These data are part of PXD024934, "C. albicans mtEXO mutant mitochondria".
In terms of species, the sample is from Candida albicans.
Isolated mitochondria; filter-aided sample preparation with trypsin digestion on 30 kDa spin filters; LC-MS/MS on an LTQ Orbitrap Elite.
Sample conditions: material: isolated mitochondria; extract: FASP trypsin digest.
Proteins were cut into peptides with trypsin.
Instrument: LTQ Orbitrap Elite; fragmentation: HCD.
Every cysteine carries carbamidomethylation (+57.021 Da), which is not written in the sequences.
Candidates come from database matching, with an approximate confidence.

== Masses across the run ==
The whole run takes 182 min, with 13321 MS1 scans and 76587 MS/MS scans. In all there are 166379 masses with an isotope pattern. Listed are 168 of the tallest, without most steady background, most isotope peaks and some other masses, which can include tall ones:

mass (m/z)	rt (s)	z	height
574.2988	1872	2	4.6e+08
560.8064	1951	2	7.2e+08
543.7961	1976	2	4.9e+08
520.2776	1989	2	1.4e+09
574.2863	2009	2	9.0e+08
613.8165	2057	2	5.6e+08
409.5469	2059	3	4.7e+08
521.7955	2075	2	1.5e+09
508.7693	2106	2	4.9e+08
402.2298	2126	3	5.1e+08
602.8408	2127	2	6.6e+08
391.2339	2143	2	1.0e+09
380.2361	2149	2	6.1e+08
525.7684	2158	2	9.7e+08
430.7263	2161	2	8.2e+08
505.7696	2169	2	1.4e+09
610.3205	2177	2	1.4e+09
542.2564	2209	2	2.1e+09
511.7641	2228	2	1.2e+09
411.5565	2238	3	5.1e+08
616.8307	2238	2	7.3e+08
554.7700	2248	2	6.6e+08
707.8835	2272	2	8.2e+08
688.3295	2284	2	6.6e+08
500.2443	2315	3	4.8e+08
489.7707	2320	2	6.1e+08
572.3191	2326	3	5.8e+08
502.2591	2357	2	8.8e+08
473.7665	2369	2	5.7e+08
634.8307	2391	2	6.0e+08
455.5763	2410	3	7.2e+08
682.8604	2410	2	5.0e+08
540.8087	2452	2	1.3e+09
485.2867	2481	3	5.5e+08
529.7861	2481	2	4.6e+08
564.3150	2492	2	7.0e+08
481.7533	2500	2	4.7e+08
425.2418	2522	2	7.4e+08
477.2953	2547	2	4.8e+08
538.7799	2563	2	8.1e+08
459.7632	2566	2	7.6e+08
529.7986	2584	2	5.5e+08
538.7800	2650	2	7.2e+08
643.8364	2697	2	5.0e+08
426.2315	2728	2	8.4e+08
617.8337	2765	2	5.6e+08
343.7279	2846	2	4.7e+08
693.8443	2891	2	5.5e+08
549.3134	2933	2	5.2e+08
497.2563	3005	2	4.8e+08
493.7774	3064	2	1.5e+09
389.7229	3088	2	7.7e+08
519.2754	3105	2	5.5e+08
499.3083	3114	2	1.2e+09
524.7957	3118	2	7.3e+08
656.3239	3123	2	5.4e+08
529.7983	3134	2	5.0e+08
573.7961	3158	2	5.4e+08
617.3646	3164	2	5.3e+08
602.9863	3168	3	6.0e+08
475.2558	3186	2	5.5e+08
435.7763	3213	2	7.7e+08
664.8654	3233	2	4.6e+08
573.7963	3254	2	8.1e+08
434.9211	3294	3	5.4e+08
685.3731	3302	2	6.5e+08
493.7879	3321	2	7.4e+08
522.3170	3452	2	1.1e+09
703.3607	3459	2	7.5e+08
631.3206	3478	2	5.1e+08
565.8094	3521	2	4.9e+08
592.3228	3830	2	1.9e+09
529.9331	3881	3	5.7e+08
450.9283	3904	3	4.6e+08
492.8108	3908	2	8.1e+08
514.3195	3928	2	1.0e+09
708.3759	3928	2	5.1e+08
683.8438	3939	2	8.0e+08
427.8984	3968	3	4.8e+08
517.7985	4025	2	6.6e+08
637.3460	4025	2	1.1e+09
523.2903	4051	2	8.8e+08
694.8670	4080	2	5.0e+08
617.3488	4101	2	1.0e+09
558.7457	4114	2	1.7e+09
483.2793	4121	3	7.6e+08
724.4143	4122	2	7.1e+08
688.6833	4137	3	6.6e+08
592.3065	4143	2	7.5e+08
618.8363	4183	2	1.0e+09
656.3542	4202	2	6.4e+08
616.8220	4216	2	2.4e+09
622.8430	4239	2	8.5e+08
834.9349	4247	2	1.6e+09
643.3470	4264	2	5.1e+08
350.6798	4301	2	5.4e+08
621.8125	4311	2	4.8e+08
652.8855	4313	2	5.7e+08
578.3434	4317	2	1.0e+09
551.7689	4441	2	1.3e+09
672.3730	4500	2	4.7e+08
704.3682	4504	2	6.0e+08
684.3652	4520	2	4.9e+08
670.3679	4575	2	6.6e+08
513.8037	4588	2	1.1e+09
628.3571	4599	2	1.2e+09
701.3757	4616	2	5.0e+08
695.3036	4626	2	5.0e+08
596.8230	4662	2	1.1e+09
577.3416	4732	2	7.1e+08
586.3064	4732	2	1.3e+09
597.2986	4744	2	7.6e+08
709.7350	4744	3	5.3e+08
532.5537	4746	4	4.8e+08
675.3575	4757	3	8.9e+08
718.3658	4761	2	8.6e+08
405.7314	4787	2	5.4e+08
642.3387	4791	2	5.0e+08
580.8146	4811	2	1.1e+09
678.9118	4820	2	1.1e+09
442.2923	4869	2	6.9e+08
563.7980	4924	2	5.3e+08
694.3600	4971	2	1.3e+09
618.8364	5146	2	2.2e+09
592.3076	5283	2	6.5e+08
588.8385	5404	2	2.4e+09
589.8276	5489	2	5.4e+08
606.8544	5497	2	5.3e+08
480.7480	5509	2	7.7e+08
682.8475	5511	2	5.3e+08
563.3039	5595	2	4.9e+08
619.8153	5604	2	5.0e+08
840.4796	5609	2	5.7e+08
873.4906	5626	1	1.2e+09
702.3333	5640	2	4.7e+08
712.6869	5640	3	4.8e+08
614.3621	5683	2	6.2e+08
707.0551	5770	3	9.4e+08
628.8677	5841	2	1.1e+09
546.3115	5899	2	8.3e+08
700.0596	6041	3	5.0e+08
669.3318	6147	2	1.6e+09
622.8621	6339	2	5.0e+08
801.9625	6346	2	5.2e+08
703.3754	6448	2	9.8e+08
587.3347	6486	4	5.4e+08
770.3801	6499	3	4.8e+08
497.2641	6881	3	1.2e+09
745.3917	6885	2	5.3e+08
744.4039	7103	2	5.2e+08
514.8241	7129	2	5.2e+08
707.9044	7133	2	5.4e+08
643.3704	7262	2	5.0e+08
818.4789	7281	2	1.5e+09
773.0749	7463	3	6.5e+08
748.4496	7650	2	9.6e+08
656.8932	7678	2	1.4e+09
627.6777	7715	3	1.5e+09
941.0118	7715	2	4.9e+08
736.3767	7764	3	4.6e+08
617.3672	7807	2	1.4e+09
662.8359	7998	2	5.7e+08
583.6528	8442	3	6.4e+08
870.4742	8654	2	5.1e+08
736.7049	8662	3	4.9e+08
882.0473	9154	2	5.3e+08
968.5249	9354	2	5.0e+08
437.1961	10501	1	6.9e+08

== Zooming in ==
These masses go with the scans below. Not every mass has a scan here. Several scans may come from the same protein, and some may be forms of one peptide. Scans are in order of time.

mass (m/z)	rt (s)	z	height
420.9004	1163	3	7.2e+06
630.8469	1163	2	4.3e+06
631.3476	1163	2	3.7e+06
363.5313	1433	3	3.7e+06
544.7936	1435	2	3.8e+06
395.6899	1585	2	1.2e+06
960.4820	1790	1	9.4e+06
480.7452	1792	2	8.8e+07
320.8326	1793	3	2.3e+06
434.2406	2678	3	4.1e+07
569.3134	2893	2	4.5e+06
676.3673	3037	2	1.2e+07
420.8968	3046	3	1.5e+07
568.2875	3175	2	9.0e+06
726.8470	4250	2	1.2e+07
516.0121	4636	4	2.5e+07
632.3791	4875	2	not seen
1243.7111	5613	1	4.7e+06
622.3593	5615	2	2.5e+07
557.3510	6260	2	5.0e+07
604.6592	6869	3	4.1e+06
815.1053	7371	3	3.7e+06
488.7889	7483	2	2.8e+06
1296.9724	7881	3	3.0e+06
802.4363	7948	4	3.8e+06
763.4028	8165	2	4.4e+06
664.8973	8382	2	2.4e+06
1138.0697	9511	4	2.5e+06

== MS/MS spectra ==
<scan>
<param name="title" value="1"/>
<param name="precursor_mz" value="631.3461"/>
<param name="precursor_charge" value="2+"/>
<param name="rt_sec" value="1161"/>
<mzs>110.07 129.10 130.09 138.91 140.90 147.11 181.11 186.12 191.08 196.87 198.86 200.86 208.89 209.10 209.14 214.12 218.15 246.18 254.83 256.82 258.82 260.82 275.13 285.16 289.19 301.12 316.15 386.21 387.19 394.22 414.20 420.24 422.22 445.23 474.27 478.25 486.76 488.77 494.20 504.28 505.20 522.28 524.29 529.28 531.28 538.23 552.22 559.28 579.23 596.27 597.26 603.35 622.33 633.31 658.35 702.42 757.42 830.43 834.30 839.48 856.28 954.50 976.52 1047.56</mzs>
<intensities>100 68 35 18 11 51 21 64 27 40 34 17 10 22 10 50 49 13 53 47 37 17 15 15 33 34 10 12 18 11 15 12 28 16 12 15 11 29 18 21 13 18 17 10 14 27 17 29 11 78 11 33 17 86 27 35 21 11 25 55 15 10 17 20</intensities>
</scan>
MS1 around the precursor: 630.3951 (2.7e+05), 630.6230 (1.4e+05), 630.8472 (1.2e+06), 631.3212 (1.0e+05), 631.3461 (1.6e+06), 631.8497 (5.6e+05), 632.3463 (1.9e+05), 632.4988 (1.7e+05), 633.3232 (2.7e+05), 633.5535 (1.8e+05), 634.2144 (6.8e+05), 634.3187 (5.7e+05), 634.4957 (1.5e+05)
Call: NVAHHVVSQAAK via the M+1 peak
Match confidence: very strong
Peak assignments:
110.07,H immonium
129.10,y1-H2O
130.09,y1-NH3
147.11,y1
181.11,int(AH-CO)
186.12,a2
209.10,int(AH)
214.12,b2
218.15,y2
275.13,int(HH)
285.16,b3
289.19,y3
386.21,int(VSQA)
394.22,a4
420.24,y8++
422.22,b4
445.23,int(VAHH)
486.76,b9++
488.77,y9++
504.28,y5
522.28,b10++
524.29,y10++
531.28,a5
559.28,b5
603.35,y6
622.33,p-NH3++
658.35,b6
702.42,y7
757.42,b7
839.48,y8
954.50,b9-H2O

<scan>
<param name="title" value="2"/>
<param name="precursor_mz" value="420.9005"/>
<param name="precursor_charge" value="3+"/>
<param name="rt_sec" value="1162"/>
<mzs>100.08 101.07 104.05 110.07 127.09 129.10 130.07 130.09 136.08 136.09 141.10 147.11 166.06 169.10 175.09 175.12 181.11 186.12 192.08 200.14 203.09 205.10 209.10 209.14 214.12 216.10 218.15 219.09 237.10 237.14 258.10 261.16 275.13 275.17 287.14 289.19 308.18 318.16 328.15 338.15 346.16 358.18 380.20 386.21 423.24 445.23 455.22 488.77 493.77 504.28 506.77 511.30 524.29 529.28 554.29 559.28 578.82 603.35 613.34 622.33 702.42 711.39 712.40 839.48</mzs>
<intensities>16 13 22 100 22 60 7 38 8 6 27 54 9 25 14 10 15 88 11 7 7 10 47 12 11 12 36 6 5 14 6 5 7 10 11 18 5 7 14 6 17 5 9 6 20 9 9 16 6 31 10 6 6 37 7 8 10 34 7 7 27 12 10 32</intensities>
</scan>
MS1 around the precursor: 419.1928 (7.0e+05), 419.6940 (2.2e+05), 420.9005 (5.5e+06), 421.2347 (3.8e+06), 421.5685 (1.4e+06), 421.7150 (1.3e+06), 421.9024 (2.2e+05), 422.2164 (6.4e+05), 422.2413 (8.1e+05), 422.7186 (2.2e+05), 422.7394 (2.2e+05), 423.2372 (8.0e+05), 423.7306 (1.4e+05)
Call: NVAHHVVSQAAK
Match confidence: very strong
Peak assignments:
101.07,Q immonium
110.07,H immonium
129.10,y1-H2O
130.09,y1-NH3
147.11,y1
181.11,int(AH-CO)
186.12,a2
200.14,y2-H2O
209.10,int(AH)
209.14,int(HV-CO)
214.12,b2
216.10,int(SQ)
218.15,y2
237.14,int(HV)
275.13,int(HH)
287.14,int(SQA)
289.19,y3
308.18,int(VAH)
346.16,int(AHH)
358.18,int(SQAA)
423.24,int(HVVS)
488.77,y9++
504.28,y5
524.29,y10++
559.28,b5
603.35,y6
702.42,y7
839.48,y8

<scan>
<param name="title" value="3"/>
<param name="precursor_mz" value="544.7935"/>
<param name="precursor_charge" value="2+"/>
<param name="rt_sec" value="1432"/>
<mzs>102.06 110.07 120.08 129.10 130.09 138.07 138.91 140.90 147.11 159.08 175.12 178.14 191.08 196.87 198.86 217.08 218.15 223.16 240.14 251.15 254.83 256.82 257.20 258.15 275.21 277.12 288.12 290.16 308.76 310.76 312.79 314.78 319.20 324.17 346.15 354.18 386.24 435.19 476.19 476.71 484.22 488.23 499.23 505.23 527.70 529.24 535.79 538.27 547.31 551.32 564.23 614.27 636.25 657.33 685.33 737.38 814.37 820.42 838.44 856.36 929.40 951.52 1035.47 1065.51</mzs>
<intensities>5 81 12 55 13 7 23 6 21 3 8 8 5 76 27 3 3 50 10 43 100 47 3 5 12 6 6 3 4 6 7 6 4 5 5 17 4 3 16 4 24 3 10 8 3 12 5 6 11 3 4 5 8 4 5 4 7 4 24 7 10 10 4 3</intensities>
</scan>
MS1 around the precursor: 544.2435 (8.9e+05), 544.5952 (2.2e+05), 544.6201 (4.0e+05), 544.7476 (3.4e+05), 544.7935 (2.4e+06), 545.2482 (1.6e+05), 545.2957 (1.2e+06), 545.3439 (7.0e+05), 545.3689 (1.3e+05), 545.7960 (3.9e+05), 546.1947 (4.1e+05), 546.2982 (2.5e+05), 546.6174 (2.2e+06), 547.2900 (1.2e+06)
Call: HLTGEFEKK
Match confidence: very strong
Peak assignments:
102.06,E immonium
110.07,H immonium
120.08,F immonium
129.10,y1-H2O
130.09,y1-NH3
147.11,y1
223.16,a2
251.15,b2
257.20,y2-H2O
275.21,y2
288.12,int(TGE)
386.24,y3-H2O
435.19,int(TGEF)
535.79,p-H2O++
538.27,b5
551.32,y4
685.33,b6
737.38,y6
814.37,b7
820.42,y7-H2O
838.44,y7
951.52,y8

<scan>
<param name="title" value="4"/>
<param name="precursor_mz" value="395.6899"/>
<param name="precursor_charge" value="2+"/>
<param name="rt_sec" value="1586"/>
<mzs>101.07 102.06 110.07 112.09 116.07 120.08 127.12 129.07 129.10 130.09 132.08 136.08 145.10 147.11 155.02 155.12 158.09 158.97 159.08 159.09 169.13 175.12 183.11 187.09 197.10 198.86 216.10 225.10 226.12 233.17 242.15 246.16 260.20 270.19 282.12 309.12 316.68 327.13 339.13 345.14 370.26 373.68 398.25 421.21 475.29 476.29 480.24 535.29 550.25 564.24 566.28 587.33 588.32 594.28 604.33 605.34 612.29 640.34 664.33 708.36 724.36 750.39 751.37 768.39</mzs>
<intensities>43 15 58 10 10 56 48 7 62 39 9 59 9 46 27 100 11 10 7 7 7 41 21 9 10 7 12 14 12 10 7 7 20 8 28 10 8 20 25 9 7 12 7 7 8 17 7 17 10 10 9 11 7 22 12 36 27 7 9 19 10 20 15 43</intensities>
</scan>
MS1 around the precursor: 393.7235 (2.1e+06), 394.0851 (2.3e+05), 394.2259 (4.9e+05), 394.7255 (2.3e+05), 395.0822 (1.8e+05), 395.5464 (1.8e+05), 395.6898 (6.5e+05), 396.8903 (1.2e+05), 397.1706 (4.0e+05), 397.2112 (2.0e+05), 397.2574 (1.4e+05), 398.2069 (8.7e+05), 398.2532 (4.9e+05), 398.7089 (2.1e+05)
Call: unidentified

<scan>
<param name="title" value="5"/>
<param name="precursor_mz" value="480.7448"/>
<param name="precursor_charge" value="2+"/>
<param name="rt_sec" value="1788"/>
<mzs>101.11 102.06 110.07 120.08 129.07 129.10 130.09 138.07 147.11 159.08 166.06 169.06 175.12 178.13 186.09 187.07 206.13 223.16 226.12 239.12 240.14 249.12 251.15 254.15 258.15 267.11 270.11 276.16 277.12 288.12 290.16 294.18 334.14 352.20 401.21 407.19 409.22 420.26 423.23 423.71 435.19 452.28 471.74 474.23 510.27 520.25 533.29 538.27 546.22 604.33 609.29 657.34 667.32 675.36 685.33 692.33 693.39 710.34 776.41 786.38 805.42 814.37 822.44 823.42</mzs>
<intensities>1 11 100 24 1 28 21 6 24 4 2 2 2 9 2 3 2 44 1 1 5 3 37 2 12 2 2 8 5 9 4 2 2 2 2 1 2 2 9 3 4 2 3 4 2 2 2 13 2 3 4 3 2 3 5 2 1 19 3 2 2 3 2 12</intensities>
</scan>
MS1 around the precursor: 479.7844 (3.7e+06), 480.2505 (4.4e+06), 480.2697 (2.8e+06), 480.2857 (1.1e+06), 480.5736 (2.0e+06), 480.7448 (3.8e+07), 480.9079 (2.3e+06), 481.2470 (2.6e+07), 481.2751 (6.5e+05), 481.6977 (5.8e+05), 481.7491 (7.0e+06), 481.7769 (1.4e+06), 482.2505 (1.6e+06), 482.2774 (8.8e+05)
Compared with scan 3, this peptide measures about 128.10 Da lighter. Shared peaks include that scan's b2, b5, b6, b7 and y1. Shifted by that mass: that scan's y4 to 423.23 (y3 here), y6 to 609.29 (y5 here), y7 to 710.34 (y6 here), y8 to 823.42 (y7 here).
Call: HLTGEFEK
Match confidence: very strong
Peak assignments:
101.11,K immonium
102.06,E immonium
110.07,H immonium
120.08,F immonium
129.10,y1-H2O
130.09,y1-NH3
147.11,y1
159.08,int(TG)
169.06,int(GE-H2O)
187.07,int(GE)
223.16,a2
249.12,int(EF-CO)
251.15,b2
258.15,y2-H2O
270.11,int(TGE-H2O)
276.16,y2
277.12,int(EF)
288.12,int(TGE)
334.14,int(GEF)
352.20,b3
401.21,int(LTGE)
409.22,b4
423.23,y3
435.19,int(TGEF)
471.74,p-H2O++
510.27,a5
520.25,b5-H2O
538.27,b5
609.29,y5
657.34,a6
667.32,b6-H2O
685.33,b6
692.33,y6-H2O
710.34,y6
786.38,a7
805.42,y7-H2O
814.37,b7
823.42,y7

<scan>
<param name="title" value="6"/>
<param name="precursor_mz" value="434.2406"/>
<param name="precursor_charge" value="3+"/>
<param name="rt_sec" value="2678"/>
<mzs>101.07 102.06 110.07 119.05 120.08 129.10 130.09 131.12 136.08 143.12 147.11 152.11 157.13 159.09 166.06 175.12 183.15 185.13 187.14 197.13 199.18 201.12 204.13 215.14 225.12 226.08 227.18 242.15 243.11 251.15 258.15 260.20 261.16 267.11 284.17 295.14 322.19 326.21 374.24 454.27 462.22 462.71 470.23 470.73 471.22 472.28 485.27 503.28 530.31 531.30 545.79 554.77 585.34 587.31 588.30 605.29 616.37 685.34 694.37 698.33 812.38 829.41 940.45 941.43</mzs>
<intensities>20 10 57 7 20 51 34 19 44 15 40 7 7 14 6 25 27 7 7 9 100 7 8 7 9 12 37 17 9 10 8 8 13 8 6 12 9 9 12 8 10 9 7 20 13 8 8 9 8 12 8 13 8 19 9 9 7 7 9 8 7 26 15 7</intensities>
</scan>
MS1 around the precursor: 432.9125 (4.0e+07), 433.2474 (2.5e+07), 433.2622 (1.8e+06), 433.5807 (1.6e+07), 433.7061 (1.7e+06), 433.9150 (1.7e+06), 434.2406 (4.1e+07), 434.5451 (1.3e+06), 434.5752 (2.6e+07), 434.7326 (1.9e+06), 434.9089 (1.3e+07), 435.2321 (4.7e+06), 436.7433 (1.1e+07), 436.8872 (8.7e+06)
Call: QLTPCVVELGGK
Match confidence: moderate
Peak assignments:
101.07,a1
102.06,E immonium
129.10,y1-H2O
130.09,y1-NH3
147.11,y1
204.13,y2
225.12,b2-NH3
242.15,b2
261.16,y3
374.24,y4
485.27,y5-H2O
503.28,y5

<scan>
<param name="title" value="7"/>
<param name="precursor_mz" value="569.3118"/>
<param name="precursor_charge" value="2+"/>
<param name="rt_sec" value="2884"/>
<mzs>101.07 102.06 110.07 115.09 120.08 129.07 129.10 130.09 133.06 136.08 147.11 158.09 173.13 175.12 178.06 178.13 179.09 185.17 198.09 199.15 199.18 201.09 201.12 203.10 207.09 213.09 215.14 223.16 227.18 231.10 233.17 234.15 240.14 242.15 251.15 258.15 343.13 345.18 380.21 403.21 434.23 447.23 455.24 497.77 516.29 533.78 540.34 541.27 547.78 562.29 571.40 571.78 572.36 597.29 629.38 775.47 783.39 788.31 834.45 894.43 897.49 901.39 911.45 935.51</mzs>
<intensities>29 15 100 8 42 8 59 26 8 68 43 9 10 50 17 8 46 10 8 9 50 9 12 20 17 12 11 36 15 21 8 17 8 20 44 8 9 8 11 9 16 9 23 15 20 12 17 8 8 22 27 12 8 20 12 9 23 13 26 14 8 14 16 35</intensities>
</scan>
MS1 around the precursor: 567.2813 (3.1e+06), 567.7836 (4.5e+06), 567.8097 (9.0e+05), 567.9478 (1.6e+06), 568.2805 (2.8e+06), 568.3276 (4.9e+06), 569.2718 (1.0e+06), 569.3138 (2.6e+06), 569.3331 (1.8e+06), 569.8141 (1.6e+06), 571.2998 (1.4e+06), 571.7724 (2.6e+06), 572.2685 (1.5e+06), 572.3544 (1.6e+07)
Call: ILQSVYAESK
Match confidence: very strong
Peak assignments:
101.07,Q immonium
102.06,E immonium
129.10,y1-H2O
130.09,y1-NH3
136.08,Y immonium
147.11,y1
199.18,a2
227.18,b2
234.15,y2
345.18,y3-H2O
434.23,y4
447.23,y8-H2O++
597.29,y5
783.39,y7
894.43,y8-NH3
911.45,y8

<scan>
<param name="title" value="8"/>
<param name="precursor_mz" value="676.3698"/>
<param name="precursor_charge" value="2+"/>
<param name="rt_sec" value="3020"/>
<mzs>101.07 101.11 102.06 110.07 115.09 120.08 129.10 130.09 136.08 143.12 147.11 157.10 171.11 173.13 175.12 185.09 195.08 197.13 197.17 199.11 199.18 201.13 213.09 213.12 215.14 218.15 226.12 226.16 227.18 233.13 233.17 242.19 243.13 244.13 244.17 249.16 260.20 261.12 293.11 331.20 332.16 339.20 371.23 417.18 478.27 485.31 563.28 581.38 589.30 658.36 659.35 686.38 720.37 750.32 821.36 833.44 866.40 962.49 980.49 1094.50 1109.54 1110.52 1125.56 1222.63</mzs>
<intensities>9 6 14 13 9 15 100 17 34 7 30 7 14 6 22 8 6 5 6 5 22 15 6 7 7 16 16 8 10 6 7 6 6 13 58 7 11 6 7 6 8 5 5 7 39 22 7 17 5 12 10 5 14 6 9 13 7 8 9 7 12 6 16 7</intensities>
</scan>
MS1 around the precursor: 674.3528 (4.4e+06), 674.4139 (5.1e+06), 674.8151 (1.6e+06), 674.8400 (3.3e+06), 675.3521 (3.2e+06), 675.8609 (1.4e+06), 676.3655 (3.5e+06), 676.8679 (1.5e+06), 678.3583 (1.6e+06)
Call: KLEMYSNPQLK via the M+1 peak
Match confidence: strong
Peak assignments:
101.07,Q immonium
101.11,a1
102.06,E immonium
129.10,y1-H2O
130.09,y1-NH3
136.08,Y immonium
147.11,y1
242.19,b2
260.20,y2
339.20,int(PQL)
371.23,b3
485.31,y4
686.38,y6
866.40,b7
962.49,y8-H2O
980.49,y8
1109.54,y9
1222.63,y10

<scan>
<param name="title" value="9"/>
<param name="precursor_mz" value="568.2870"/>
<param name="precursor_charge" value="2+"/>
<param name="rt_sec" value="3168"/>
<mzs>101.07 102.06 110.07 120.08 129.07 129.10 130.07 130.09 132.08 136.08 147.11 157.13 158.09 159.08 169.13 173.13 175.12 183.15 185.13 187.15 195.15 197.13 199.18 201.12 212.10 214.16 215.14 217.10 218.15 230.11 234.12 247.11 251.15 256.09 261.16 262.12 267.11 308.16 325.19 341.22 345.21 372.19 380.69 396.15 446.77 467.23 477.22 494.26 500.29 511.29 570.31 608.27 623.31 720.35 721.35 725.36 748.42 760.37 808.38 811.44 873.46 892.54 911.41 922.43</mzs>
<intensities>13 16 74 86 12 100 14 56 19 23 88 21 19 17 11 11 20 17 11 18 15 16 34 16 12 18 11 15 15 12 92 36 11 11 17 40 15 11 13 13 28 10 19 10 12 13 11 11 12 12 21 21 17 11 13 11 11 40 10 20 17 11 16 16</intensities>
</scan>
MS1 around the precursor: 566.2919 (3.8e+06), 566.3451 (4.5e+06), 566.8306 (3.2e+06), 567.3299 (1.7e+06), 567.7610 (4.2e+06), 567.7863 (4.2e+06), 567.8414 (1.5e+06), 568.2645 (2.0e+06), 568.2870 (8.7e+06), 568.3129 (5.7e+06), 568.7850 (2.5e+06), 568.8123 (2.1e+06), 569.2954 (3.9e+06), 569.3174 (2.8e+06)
Call: NFIHEEFAK via the M+1 peak
Match confidence: very strong
Peak assignments:
102.06,E immonium
110.07,H immonium
120.08,F immonium
129.10,y1-H2O
130.09,y1-NH3
147.11,y1
201.12,y2-NH3
218.15,y2
234.12,a2
262.12,b2
380.69,y6++
396.15,int(HEE)
494.26,y4
623.31,y5
760.37,y6
873.46,y7

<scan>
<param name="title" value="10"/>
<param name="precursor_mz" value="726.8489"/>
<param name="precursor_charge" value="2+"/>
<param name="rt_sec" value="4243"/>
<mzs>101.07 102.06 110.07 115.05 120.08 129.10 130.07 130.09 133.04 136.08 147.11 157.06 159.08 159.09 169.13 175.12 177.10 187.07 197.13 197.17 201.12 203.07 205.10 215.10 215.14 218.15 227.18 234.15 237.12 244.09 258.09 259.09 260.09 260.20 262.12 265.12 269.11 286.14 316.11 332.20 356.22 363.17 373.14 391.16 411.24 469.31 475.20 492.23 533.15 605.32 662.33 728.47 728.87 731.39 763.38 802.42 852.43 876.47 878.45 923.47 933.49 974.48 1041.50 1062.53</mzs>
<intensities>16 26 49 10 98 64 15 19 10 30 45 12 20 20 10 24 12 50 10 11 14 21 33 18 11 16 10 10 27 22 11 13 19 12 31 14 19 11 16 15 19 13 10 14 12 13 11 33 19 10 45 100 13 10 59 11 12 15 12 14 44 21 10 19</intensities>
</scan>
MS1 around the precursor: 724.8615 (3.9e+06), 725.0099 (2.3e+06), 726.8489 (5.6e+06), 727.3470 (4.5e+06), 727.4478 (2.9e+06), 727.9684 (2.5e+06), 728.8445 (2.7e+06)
Call: FGGEEGLTGLCNAK
Match confidence: very strong
Peak assignments:
102.06,E immonium
120.08,F immonium
129.10,y1-H2O
130.09,y1-NH3
133.04,C(cam) immonium
147.11,y1
177.10,a2
201.12,y2-NH3
205.10,b2
218.15,y2
244.09,int(GGE)
262.12,b3
316.11,int(GEE)
332.20,y3
363.17,a4
373.14,int(GGEE)
391.16,b4
475.20,y4-NH3
492.23,y4
605.32,y5
662.33,y6
763.38,y7
876.47,y8
933.49,y9
1062.53,y10

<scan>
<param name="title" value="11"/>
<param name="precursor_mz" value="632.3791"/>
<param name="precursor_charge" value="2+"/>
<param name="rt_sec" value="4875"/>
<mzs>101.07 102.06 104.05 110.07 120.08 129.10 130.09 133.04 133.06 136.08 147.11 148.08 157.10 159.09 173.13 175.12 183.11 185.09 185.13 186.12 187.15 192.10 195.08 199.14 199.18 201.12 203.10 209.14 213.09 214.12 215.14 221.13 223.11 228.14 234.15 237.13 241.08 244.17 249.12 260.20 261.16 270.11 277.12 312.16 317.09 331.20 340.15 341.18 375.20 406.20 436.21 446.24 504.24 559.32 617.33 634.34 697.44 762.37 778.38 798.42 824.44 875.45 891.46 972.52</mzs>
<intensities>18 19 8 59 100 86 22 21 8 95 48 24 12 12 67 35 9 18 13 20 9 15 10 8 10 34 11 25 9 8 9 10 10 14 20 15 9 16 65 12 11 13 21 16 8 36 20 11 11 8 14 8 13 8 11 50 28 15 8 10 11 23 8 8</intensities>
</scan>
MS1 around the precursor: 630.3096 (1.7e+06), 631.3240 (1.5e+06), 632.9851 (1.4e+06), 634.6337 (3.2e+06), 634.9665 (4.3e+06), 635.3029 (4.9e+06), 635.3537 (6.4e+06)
Call: HVGDAANLLILK
Match confidence: weak
Peak assignments:
110.07,H immonium
129.10,y1-H2O
130.09,y1-NH3
147.11,y1
209.14,a2
237.13,b2
260.20,y2
446.24,b9++
559.32,b11++
778.38,b8
891.46,b9

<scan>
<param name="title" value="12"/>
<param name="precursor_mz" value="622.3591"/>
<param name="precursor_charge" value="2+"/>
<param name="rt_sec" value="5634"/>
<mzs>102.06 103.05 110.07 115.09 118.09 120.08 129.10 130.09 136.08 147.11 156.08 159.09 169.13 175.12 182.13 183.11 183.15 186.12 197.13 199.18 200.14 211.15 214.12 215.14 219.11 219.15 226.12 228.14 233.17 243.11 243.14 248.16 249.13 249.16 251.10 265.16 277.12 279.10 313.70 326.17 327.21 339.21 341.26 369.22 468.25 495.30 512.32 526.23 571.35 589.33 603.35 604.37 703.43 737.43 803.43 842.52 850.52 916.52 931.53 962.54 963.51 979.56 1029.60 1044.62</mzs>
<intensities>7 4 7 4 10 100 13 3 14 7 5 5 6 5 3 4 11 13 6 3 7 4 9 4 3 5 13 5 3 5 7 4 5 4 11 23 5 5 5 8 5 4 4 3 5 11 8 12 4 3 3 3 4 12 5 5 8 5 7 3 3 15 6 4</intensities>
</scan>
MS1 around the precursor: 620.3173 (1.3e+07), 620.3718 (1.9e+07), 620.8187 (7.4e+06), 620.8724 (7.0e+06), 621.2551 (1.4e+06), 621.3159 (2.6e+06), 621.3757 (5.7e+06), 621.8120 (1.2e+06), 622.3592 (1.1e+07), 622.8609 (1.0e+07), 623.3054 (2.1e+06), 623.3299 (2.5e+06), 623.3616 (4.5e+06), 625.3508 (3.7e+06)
Call: KLVGNPQLEFV
Match confidence: very strong
Peak assignments:
102.06,E immonium
118.09,y1
120.08,F immonium
265.16,y2
339.21,int(PQL)
341.26,b3
369.22,b7++
468.25,int(PQLE)
495.30,b5-NH3
512.32,b5
737.43,b7
850.52,b8
962.54,b9-NH3
979.56,b9

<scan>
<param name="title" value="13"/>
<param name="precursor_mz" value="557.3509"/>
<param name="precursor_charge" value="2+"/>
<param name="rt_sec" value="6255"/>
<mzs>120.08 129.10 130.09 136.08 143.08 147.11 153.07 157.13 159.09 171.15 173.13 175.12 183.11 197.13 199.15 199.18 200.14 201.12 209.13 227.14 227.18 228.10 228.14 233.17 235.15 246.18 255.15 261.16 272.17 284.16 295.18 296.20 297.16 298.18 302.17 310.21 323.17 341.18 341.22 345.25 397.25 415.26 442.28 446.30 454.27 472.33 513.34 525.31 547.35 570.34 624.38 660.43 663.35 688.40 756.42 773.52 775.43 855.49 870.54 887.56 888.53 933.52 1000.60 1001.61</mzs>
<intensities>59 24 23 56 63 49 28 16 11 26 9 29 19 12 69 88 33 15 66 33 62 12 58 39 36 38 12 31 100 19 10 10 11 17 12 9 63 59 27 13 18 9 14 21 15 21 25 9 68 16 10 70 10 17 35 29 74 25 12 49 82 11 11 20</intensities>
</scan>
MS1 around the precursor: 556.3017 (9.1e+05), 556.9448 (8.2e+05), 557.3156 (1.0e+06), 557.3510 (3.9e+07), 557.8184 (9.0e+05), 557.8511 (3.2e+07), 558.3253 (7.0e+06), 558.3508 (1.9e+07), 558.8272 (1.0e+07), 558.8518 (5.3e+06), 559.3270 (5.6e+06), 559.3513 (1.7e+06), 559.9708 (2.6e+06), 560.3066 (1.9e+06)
Call: KVPEILTSVK
Match confidence: weak
Peak assignments:
129.10,y1-H2O
130.09,y1-NH3
147.11,y1
246.18,y2
454.27,b4
547.35,y5
660.43,y6

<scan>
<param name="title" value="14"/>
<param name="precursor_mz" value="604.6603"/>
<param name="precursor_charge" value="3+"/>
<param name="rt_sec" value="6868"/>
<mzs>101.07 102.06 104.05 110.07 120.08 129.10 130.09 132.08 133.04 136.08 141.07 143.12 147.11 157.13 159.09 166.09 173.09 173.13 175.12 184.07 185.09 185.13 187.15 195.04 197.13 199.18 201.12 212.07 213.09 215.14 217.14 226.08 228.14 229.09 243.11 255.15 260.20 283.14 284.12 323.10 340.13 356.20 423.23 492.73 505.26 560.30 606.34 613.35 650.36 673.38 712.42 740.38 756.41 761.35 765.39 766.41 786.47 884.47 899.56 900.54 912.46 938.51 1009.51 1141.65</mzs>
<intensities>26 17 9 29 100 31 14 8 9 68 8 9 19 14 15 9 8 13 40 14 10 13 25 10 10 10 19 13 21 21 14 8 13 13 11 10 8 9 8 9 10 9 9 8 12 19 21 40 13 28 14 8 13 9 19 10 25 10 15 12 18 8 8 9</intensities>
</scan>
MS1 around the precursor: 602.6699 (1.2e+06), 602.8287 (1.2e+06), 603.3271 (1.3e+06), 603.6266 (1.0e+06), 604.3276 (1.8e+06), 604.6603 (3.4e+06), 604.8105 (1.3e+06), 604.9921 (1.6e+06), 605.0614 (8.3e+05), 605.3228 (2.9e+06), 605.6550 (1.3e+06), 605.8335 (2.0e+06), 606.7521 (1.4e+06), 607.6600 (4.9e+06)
Call: NNQAEINQLILHTFR via the M+1 peak
Match confidence: very strong
Peak assignments:
101.07,Q immonium
102.06,E immonium
110.07,H immonium
120.08,F immonium
175.12,y1
212.07,b2-NH3
229.09,b2
340.13,b3-NH3
356.20,int(INQ)
423.23,y3
560.30,y4
673.38,y5
786.47,y6
899.56,y7
1141.65,y9

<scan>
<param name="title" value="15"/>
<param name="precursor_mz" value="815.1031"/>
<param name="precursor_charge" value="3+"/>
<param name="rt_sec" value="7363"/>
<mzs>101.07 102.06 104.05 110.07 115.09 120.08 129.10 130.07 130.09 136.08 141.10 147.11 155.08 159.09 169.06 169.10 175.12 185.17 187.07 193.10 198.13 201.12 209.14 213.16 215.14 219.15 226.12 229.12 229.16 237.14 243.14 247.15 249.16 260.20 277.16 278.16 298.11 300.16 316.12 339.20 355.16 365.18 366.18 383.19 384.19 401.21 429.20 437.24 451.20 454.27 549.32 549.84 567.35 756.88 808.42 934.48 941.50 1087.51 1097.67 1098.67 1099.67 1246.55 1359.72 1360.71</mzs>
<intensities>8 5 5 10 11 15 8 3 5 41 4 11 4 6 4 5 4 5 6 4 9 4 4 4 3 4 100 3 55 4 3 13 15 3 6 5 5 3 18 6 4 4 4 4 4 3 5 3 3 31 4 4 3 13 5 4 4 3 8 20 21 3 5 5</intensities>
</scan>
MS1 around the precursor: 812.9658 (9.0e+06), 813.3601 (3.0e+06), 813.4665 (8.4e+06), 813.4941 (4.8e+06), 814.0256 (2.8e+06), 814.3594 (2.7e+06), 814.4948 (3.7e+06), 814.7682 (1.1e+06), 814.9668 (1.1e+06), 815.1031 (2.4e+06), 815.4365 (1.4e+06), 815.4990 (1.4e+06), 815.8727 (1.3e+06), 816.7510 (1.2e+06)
Call: YIATLGVEVHPLGFHTNFGELK via the M+1 peak
Match confidence: weak
Peak assignments:
102.06,E immonium
110.07,H immonium
120.08,F immonium
129.10,y1-H2O
130.09,y1-NH3
136.08,Y immonium
147.11,y1
249.16,a2
260.20,y2
277.16,b2
808.42,y7
1359.72,y12

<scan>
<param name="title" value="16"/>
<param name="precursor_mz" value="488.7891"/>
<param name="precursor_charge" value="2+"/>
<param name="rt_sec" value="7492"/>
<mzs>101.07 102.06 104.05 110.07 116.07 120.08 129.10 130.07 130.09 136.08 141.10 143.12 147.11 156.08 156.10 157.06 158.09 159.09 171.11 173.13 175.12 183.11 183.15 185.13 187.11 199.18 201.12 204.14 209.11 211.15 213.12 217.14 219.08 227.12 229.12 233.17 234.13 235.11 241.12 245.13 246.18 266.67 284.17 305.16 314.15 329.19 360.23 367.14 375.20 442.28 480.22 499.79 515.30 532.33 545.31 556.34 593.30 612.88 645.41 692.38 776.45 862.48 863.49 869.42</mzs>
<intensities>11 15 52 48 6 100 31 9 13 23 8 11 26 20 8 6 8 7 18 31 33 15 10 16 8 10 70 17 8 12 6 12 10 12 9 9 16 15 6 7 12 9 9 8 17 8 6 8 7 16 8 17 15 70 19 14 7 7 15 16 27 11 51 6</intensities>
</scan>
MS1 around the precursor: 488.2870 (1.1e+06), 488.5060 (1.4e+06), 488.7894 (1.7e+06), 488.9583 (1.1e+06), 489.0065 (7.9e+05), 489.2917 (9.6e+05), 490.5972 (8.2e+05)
Call: ISMLPLFR
Match confidence: very strong
Peak assignments:
104.05,M immonium
120.08,F immonium
158.09,y1-NH3
173.13,a2
175.12,y1
183.11,b2-H2O
183.15,int(LP-CO)
201.12,b2
211.15,int(LP)
219.08,int(SM)
266.67,y4++
305.16,y2-NH3
314.15,b3-H2O
515.30,y4-NH3
532.33,y4
645.41,y5
776.45,y6
863.49,y7

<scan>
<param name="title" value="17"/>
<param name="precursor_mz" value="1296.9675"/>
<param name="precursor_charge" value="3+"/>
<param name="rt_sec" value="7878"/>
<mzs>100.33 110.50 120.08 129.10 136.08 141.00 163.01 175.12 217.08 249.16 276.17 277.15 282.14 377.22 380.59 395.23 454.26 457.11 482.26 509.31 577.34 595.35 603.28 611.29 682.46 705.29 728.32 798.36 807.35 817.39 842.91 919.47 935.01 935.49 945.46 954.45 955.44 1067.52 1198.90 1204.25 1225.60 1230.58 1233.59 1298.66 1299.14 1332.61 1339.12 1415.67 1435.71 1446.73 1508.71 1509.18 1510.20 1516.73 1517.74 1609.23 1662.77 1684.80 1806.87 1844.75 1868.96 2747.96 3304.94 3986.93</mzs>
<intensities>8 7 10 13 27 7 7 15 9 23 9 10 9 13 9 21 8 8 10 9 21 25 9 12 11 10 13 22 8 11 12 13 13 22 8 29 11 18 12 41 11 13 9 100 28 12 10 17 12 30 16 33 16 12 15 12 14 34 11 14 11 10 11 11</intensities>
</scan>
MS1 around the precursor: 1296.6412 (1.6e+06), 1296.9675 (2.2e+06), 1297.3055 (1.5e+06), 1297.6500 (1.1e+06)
Call: LYPPSISIPNEPDKIQ[Deamidated]SYCPATGQYLGVFNCTTR via the M+1 peak
Match confidence: moderate
Other candidates: LYPPSISIPN[Deamidated]EPDKIQSYCPATGQYLGVFNCTTR via the M+1 peak (very weak)
Peak assignments under the best match:
120.08,F immonium
136.08,Y immonium
175.12,y1
249.16,a2
276.17,y2
277.15,b2
282.14,int(PPS)
377.22,y3
395.23,int(PPSI)
454.26,int(PDKI)
482.26,int(PPSIS)
595.35,int(PPSISI)
798.36,y6
842.91,y15++
954.45,y8
1067.52,y9
1230.58,y10
1339.12,y23++
1415.67,y12
1509.18,y26++
1516.73,y13
1517.74,y13 iso1
1609.23,y28++
1684.80,y15
1806.87,b32++

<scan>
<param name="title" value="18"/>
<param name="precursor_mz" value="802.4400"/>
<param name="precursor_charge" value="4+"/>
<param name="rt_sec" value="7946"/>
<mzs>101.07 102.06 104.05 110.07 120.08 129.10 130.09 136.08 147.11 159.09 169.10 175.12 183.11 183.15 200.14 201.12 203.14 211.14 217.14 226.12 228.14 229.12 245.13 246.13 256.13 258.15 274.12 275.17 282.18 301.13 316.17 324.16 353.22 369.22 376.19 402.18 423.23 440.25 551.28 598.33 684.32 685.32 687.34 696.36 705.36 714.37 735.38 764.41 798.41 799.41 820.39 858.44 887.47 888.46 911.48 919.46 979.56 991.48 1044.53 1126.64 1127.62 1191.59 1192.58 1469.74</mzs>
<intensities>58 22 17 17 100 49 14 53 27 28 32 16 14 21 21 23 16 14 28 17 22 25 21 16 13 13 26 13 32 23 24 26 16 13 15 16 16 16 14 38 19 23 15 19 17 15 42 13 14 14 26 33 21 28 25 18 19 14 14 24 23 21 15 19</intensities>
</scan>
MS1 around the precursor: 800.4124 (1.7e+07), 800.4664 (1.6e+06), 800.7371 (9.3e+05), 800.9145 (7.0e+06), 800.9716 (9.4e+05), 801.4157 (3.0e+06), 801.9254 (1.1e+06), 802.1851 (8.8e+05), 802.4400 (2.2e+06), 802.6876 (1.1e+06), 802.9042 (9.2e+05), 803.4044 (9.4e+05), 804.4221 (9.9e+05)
Call: KLVGNPQLEFVASPALAPPEVQVDADLMQK via the M+2 peak
Match confidence: strong
Peak assignments:
101.07,Q immonium
102.06,E immonium
104.05,M immonium
120.08,F immonium
129.10,y1-H2O
130.09,y1-NH3
147.11,y1
256.13,int(ASP)
258.15,y2-NH3
275.17,y2
282.18,int(PAL)
324.16,int(PPE)
353.22,int(PALA)
369.22,b7++
402.18,y7-NH3++
423.23,int(PPEV)
687.34,y6-H2O
705.36,y6
735.38,y13++
820.39,y7
911.48,y17++
919.46,y8
979.56,b9
1126.64,b10
1469.74,y13

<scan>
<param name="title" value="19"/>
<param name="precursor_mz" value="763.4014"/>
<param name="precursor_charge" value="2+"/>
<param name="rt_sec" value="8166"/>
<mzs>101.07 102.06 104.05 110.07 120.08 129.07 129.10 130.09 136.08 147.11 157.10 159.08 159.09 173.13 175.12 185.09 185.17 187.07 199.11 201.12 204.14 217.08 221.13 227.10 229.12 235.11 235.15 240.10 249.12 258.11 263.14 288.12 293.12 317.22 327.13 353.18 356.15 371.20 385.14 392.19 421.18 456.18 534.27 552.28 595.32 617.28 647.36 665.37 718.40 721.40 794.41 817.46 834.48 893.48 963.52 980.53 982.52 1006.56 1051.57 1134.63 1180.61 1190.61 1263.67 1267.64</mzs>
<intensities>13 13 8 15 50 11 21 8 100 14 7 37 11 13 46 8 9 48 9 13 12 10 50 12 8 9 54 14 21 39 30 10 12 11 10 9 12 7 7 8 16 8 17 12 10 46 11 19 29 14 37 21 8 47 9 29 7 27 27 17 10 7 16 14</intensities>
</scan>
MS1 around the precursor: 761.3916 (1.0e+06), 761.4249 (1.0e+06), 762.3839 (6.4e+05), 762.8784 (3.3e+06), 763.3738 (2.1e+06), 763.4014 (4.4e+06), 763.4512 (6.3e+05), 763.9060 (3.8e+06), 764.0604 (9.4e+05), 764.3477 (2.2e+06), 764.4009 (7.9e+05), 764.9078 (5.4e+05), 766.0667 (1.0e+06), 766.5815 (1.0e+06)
Call: VYEQLVEIFTER
Match confidence: very strong
Peak assignments:
101.07,Q immonium
102.06,E immonium
120.08,F immonium
136.08,Y immonium
175.12,y1
235.15,a2
263.14,b2
353.18,int(EQL-H2O)
371.20,int(EQL)
392.19,b3
534.27,y4-H2O
552.28,y4
647.36,y5-H2O
665.37,y5
794.41,y6
893.48,y7
1006.56,y8
1134.63,y9
1263.67,y10
Probable co-eluting peptide: DAASEAYVAILMDR (2+), giving b2 187.07, b3 258.11, y6 718.40, y7 817.46, y8 980.53, y9 1051.57, y10 1180.61, y11 1267.64

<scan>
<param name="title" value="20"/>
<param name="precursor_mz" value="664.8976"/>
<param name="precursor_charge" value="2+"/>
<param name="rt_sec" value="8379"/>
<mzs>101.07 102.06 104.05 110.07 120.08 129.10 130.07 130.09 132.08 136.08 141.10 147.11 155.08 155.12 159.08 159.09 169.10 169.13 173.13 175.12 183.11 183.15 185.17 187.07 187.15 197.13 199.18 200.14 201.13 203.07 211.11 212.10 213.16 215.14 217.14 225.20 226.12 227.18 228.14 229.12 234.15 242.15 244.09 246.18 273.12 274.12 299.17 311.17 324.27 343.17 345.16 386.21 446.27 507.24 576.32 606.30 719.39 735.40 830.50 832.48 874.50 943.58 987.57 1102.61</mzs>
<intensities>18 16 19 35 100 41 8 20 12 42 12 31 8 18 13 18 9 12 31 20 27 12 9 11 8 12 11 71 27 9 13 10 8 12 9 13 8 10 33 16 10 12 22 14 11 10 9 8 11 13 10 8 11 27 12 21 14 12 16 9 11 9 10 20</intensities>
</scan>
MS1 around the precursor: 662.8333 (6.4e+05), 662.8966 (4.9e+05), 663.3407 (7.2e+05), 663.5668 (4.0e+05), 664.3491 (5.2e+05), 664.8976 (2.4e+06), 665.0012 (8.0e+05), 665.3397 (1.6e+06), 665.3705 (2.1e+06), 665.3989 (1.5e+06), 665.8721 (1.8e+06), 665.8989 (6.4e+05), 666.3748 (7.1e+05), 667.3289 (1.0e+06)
Call: LSNALLQLLESK
Match confidence: strong
Peak assignments:
101.07,Q immonium
102.06,E immonium
129.10,y1-H2O
130.09,y1-NH3
147.11,y1
173.13,a2
183.11,b2-H2O
201.13,b2
234.15,y2
386.21,b4
830.50,y7
943.58,y8
Probable co-eluting peptide: NLDLDSIIAEVK (2+), giving b2 228.14, y2 246.18, b3 343.17, y4 446.27, y8 874.50, y10 1102.61

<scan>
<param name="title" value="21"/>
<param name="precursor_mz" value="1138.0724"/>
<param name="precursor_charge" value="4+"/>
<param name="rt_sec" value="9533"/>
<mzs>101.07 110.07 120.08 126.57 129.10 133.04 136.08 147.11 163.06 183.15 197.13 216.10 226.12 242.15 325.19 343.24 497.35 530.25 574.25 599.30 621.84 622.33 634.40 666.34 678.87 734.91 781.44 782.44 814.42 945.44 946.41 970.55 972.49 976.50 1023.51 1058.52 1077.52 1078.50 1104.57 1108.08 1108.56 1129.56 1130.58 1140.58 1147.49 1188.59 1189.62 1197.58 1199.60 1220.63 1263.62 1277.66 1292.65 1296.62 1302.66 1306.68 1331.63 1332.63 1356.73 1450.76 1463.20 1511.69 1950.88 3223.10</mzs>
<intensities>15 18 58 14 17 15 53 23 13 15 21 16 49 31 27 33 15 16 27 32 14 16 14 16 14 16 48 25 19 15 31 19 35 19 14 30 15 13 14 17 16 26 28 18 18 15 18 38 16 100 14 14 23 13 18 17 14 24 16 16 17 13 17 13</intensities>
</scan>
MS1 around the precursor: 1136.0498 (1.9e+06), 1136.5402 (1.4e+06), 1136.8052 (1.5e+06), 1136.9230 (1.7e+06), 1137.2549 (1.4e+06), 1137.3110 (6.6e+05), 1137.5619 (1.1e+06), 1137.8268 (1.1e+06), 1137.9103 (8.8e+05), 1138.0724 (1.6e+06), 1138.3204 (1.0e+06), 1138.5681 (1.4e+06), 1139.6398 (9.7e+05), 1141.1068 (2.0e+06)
Call: no reliable match

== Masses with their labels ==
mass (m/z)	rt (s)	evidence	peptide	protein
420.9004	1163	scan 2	NVAHHVVSQAAK	MSC7
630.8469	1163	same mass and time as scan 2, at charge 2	NVAHHVVSQAAK	MSC7
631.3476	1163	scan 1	NVAHHVVSQAAK via the M+1 peak	MSC7
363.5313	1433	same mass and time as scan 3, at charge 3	HLTGEFEKK	GSP1
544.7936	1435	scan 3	HLTGEFEKK	GSP1
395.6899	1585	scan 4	not assigned	-
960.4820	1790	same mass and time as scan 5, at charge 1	HLTGEFEK	GSP1
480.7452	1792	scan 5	HLTGEFEK	GSP1
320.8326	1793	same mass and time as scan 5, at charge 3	HLTGEFEK	GSP1
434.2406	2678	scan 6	QLTPCVVELGGK (uncertain)	MSC7, if the peptide is right
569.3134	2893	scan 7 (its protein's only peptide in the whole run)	ILQSVYAESK	ER membrane protein complex subunit 2 (A0A8H6EZS1) (rests on one peptide)
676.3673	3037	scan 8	KLEMYSNPQLK via the M+1 peak	Complex 1 LYR protein domain-containing protein (A0A1D8PLE7)
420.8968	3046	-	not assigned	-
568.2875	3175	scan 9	NFIHEEFAK via the M+1 peak	Complex 1 LYR protein domain-containing protein (A0A1D8PLE7)
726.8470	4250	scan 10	FGGEEGLTGLCNAK	MSC7
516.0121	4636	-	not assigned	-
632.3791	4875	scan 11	HVGDAANLLILK (uncertain)	LAA1-like C-terminal TPR repeats domain-containing protein (Q5A881), if the peptide is right
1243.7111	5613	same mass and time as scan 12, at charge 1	KLVGNPQLEFV	GSP1
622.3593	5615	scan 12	KLVGNPQLEFV	GSP1
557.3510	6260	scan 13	KVPEILTSVK (uncertain)	LAA1-like C-terminal TPR repeats domain-containing protein (Q5A881), if the peptide is right
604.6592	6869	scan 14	NNQAEINQLILHTFR via the M+1 peak	LAA1-like C-terminal TPR repeats domain-containing protein (Q5A881)
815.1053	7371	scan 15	YIATLGVEVHPLGFHTNFGELK via the M+1 peak (uncertain)	GSP1, if the peptide is right
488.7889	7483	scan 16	ISMLPLFR	LAA1-like C-terminal TPR repeats domain-containing protein (Q5A881)
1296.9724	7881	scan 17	LYPPSISIPNEPDKIQ[Deamidated]SYCPATGQYLGVFNCTTR via the M+1 peak (uncertain)	MSC7
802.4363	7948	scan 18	KLVGNPQLEFVASPALAPPEVQVDADLMQK via the M+2 peak	GSP1
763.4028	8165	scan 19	VYEQLVEIFTER	MSC7
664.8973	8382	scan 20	LSNALLQLLESK	LAA1-like C-terminal TPR repeats domain-containing protein (Q5A881)
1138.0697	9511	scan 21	not assigned	-

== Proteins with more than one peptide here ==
- Scans 1, 2, 10, 17 and 19: 4 peptides of Meiotic recombination directing protein (MSC7, A0A1D8PHY1). These scans cover residues 71-104, 303-314, 369-380 and 538-551 of its 614 residues. Scan 6 may belong here too.
- Scans 3, 5, 12 and 18: 4 peptides of GTP-binding nuclear protein (GSP1, Q59P43). These scans cover residues 27-35 and 164-193 of its 214 residues. Scan 15 may belong here too.
- Scans 8 and 9: 2 peptides of Complex 1 LYR protein domain-containing protein (CAALFM_C401990WA, A0A1D8PLE7). These scans cover residues 35-43 and 65-75 of its 78 residues.
- Scans 14, 16 and 20: 3 peptides of LAA1-like C-terminal TPR repeats domain-containing protein (CAALFM_CR01080WA, Q5A881). These scans cover residues 615-629, 1852-1859 and 1998-2009 of its 2167 residues. Scans 11 and 13 may belong here too.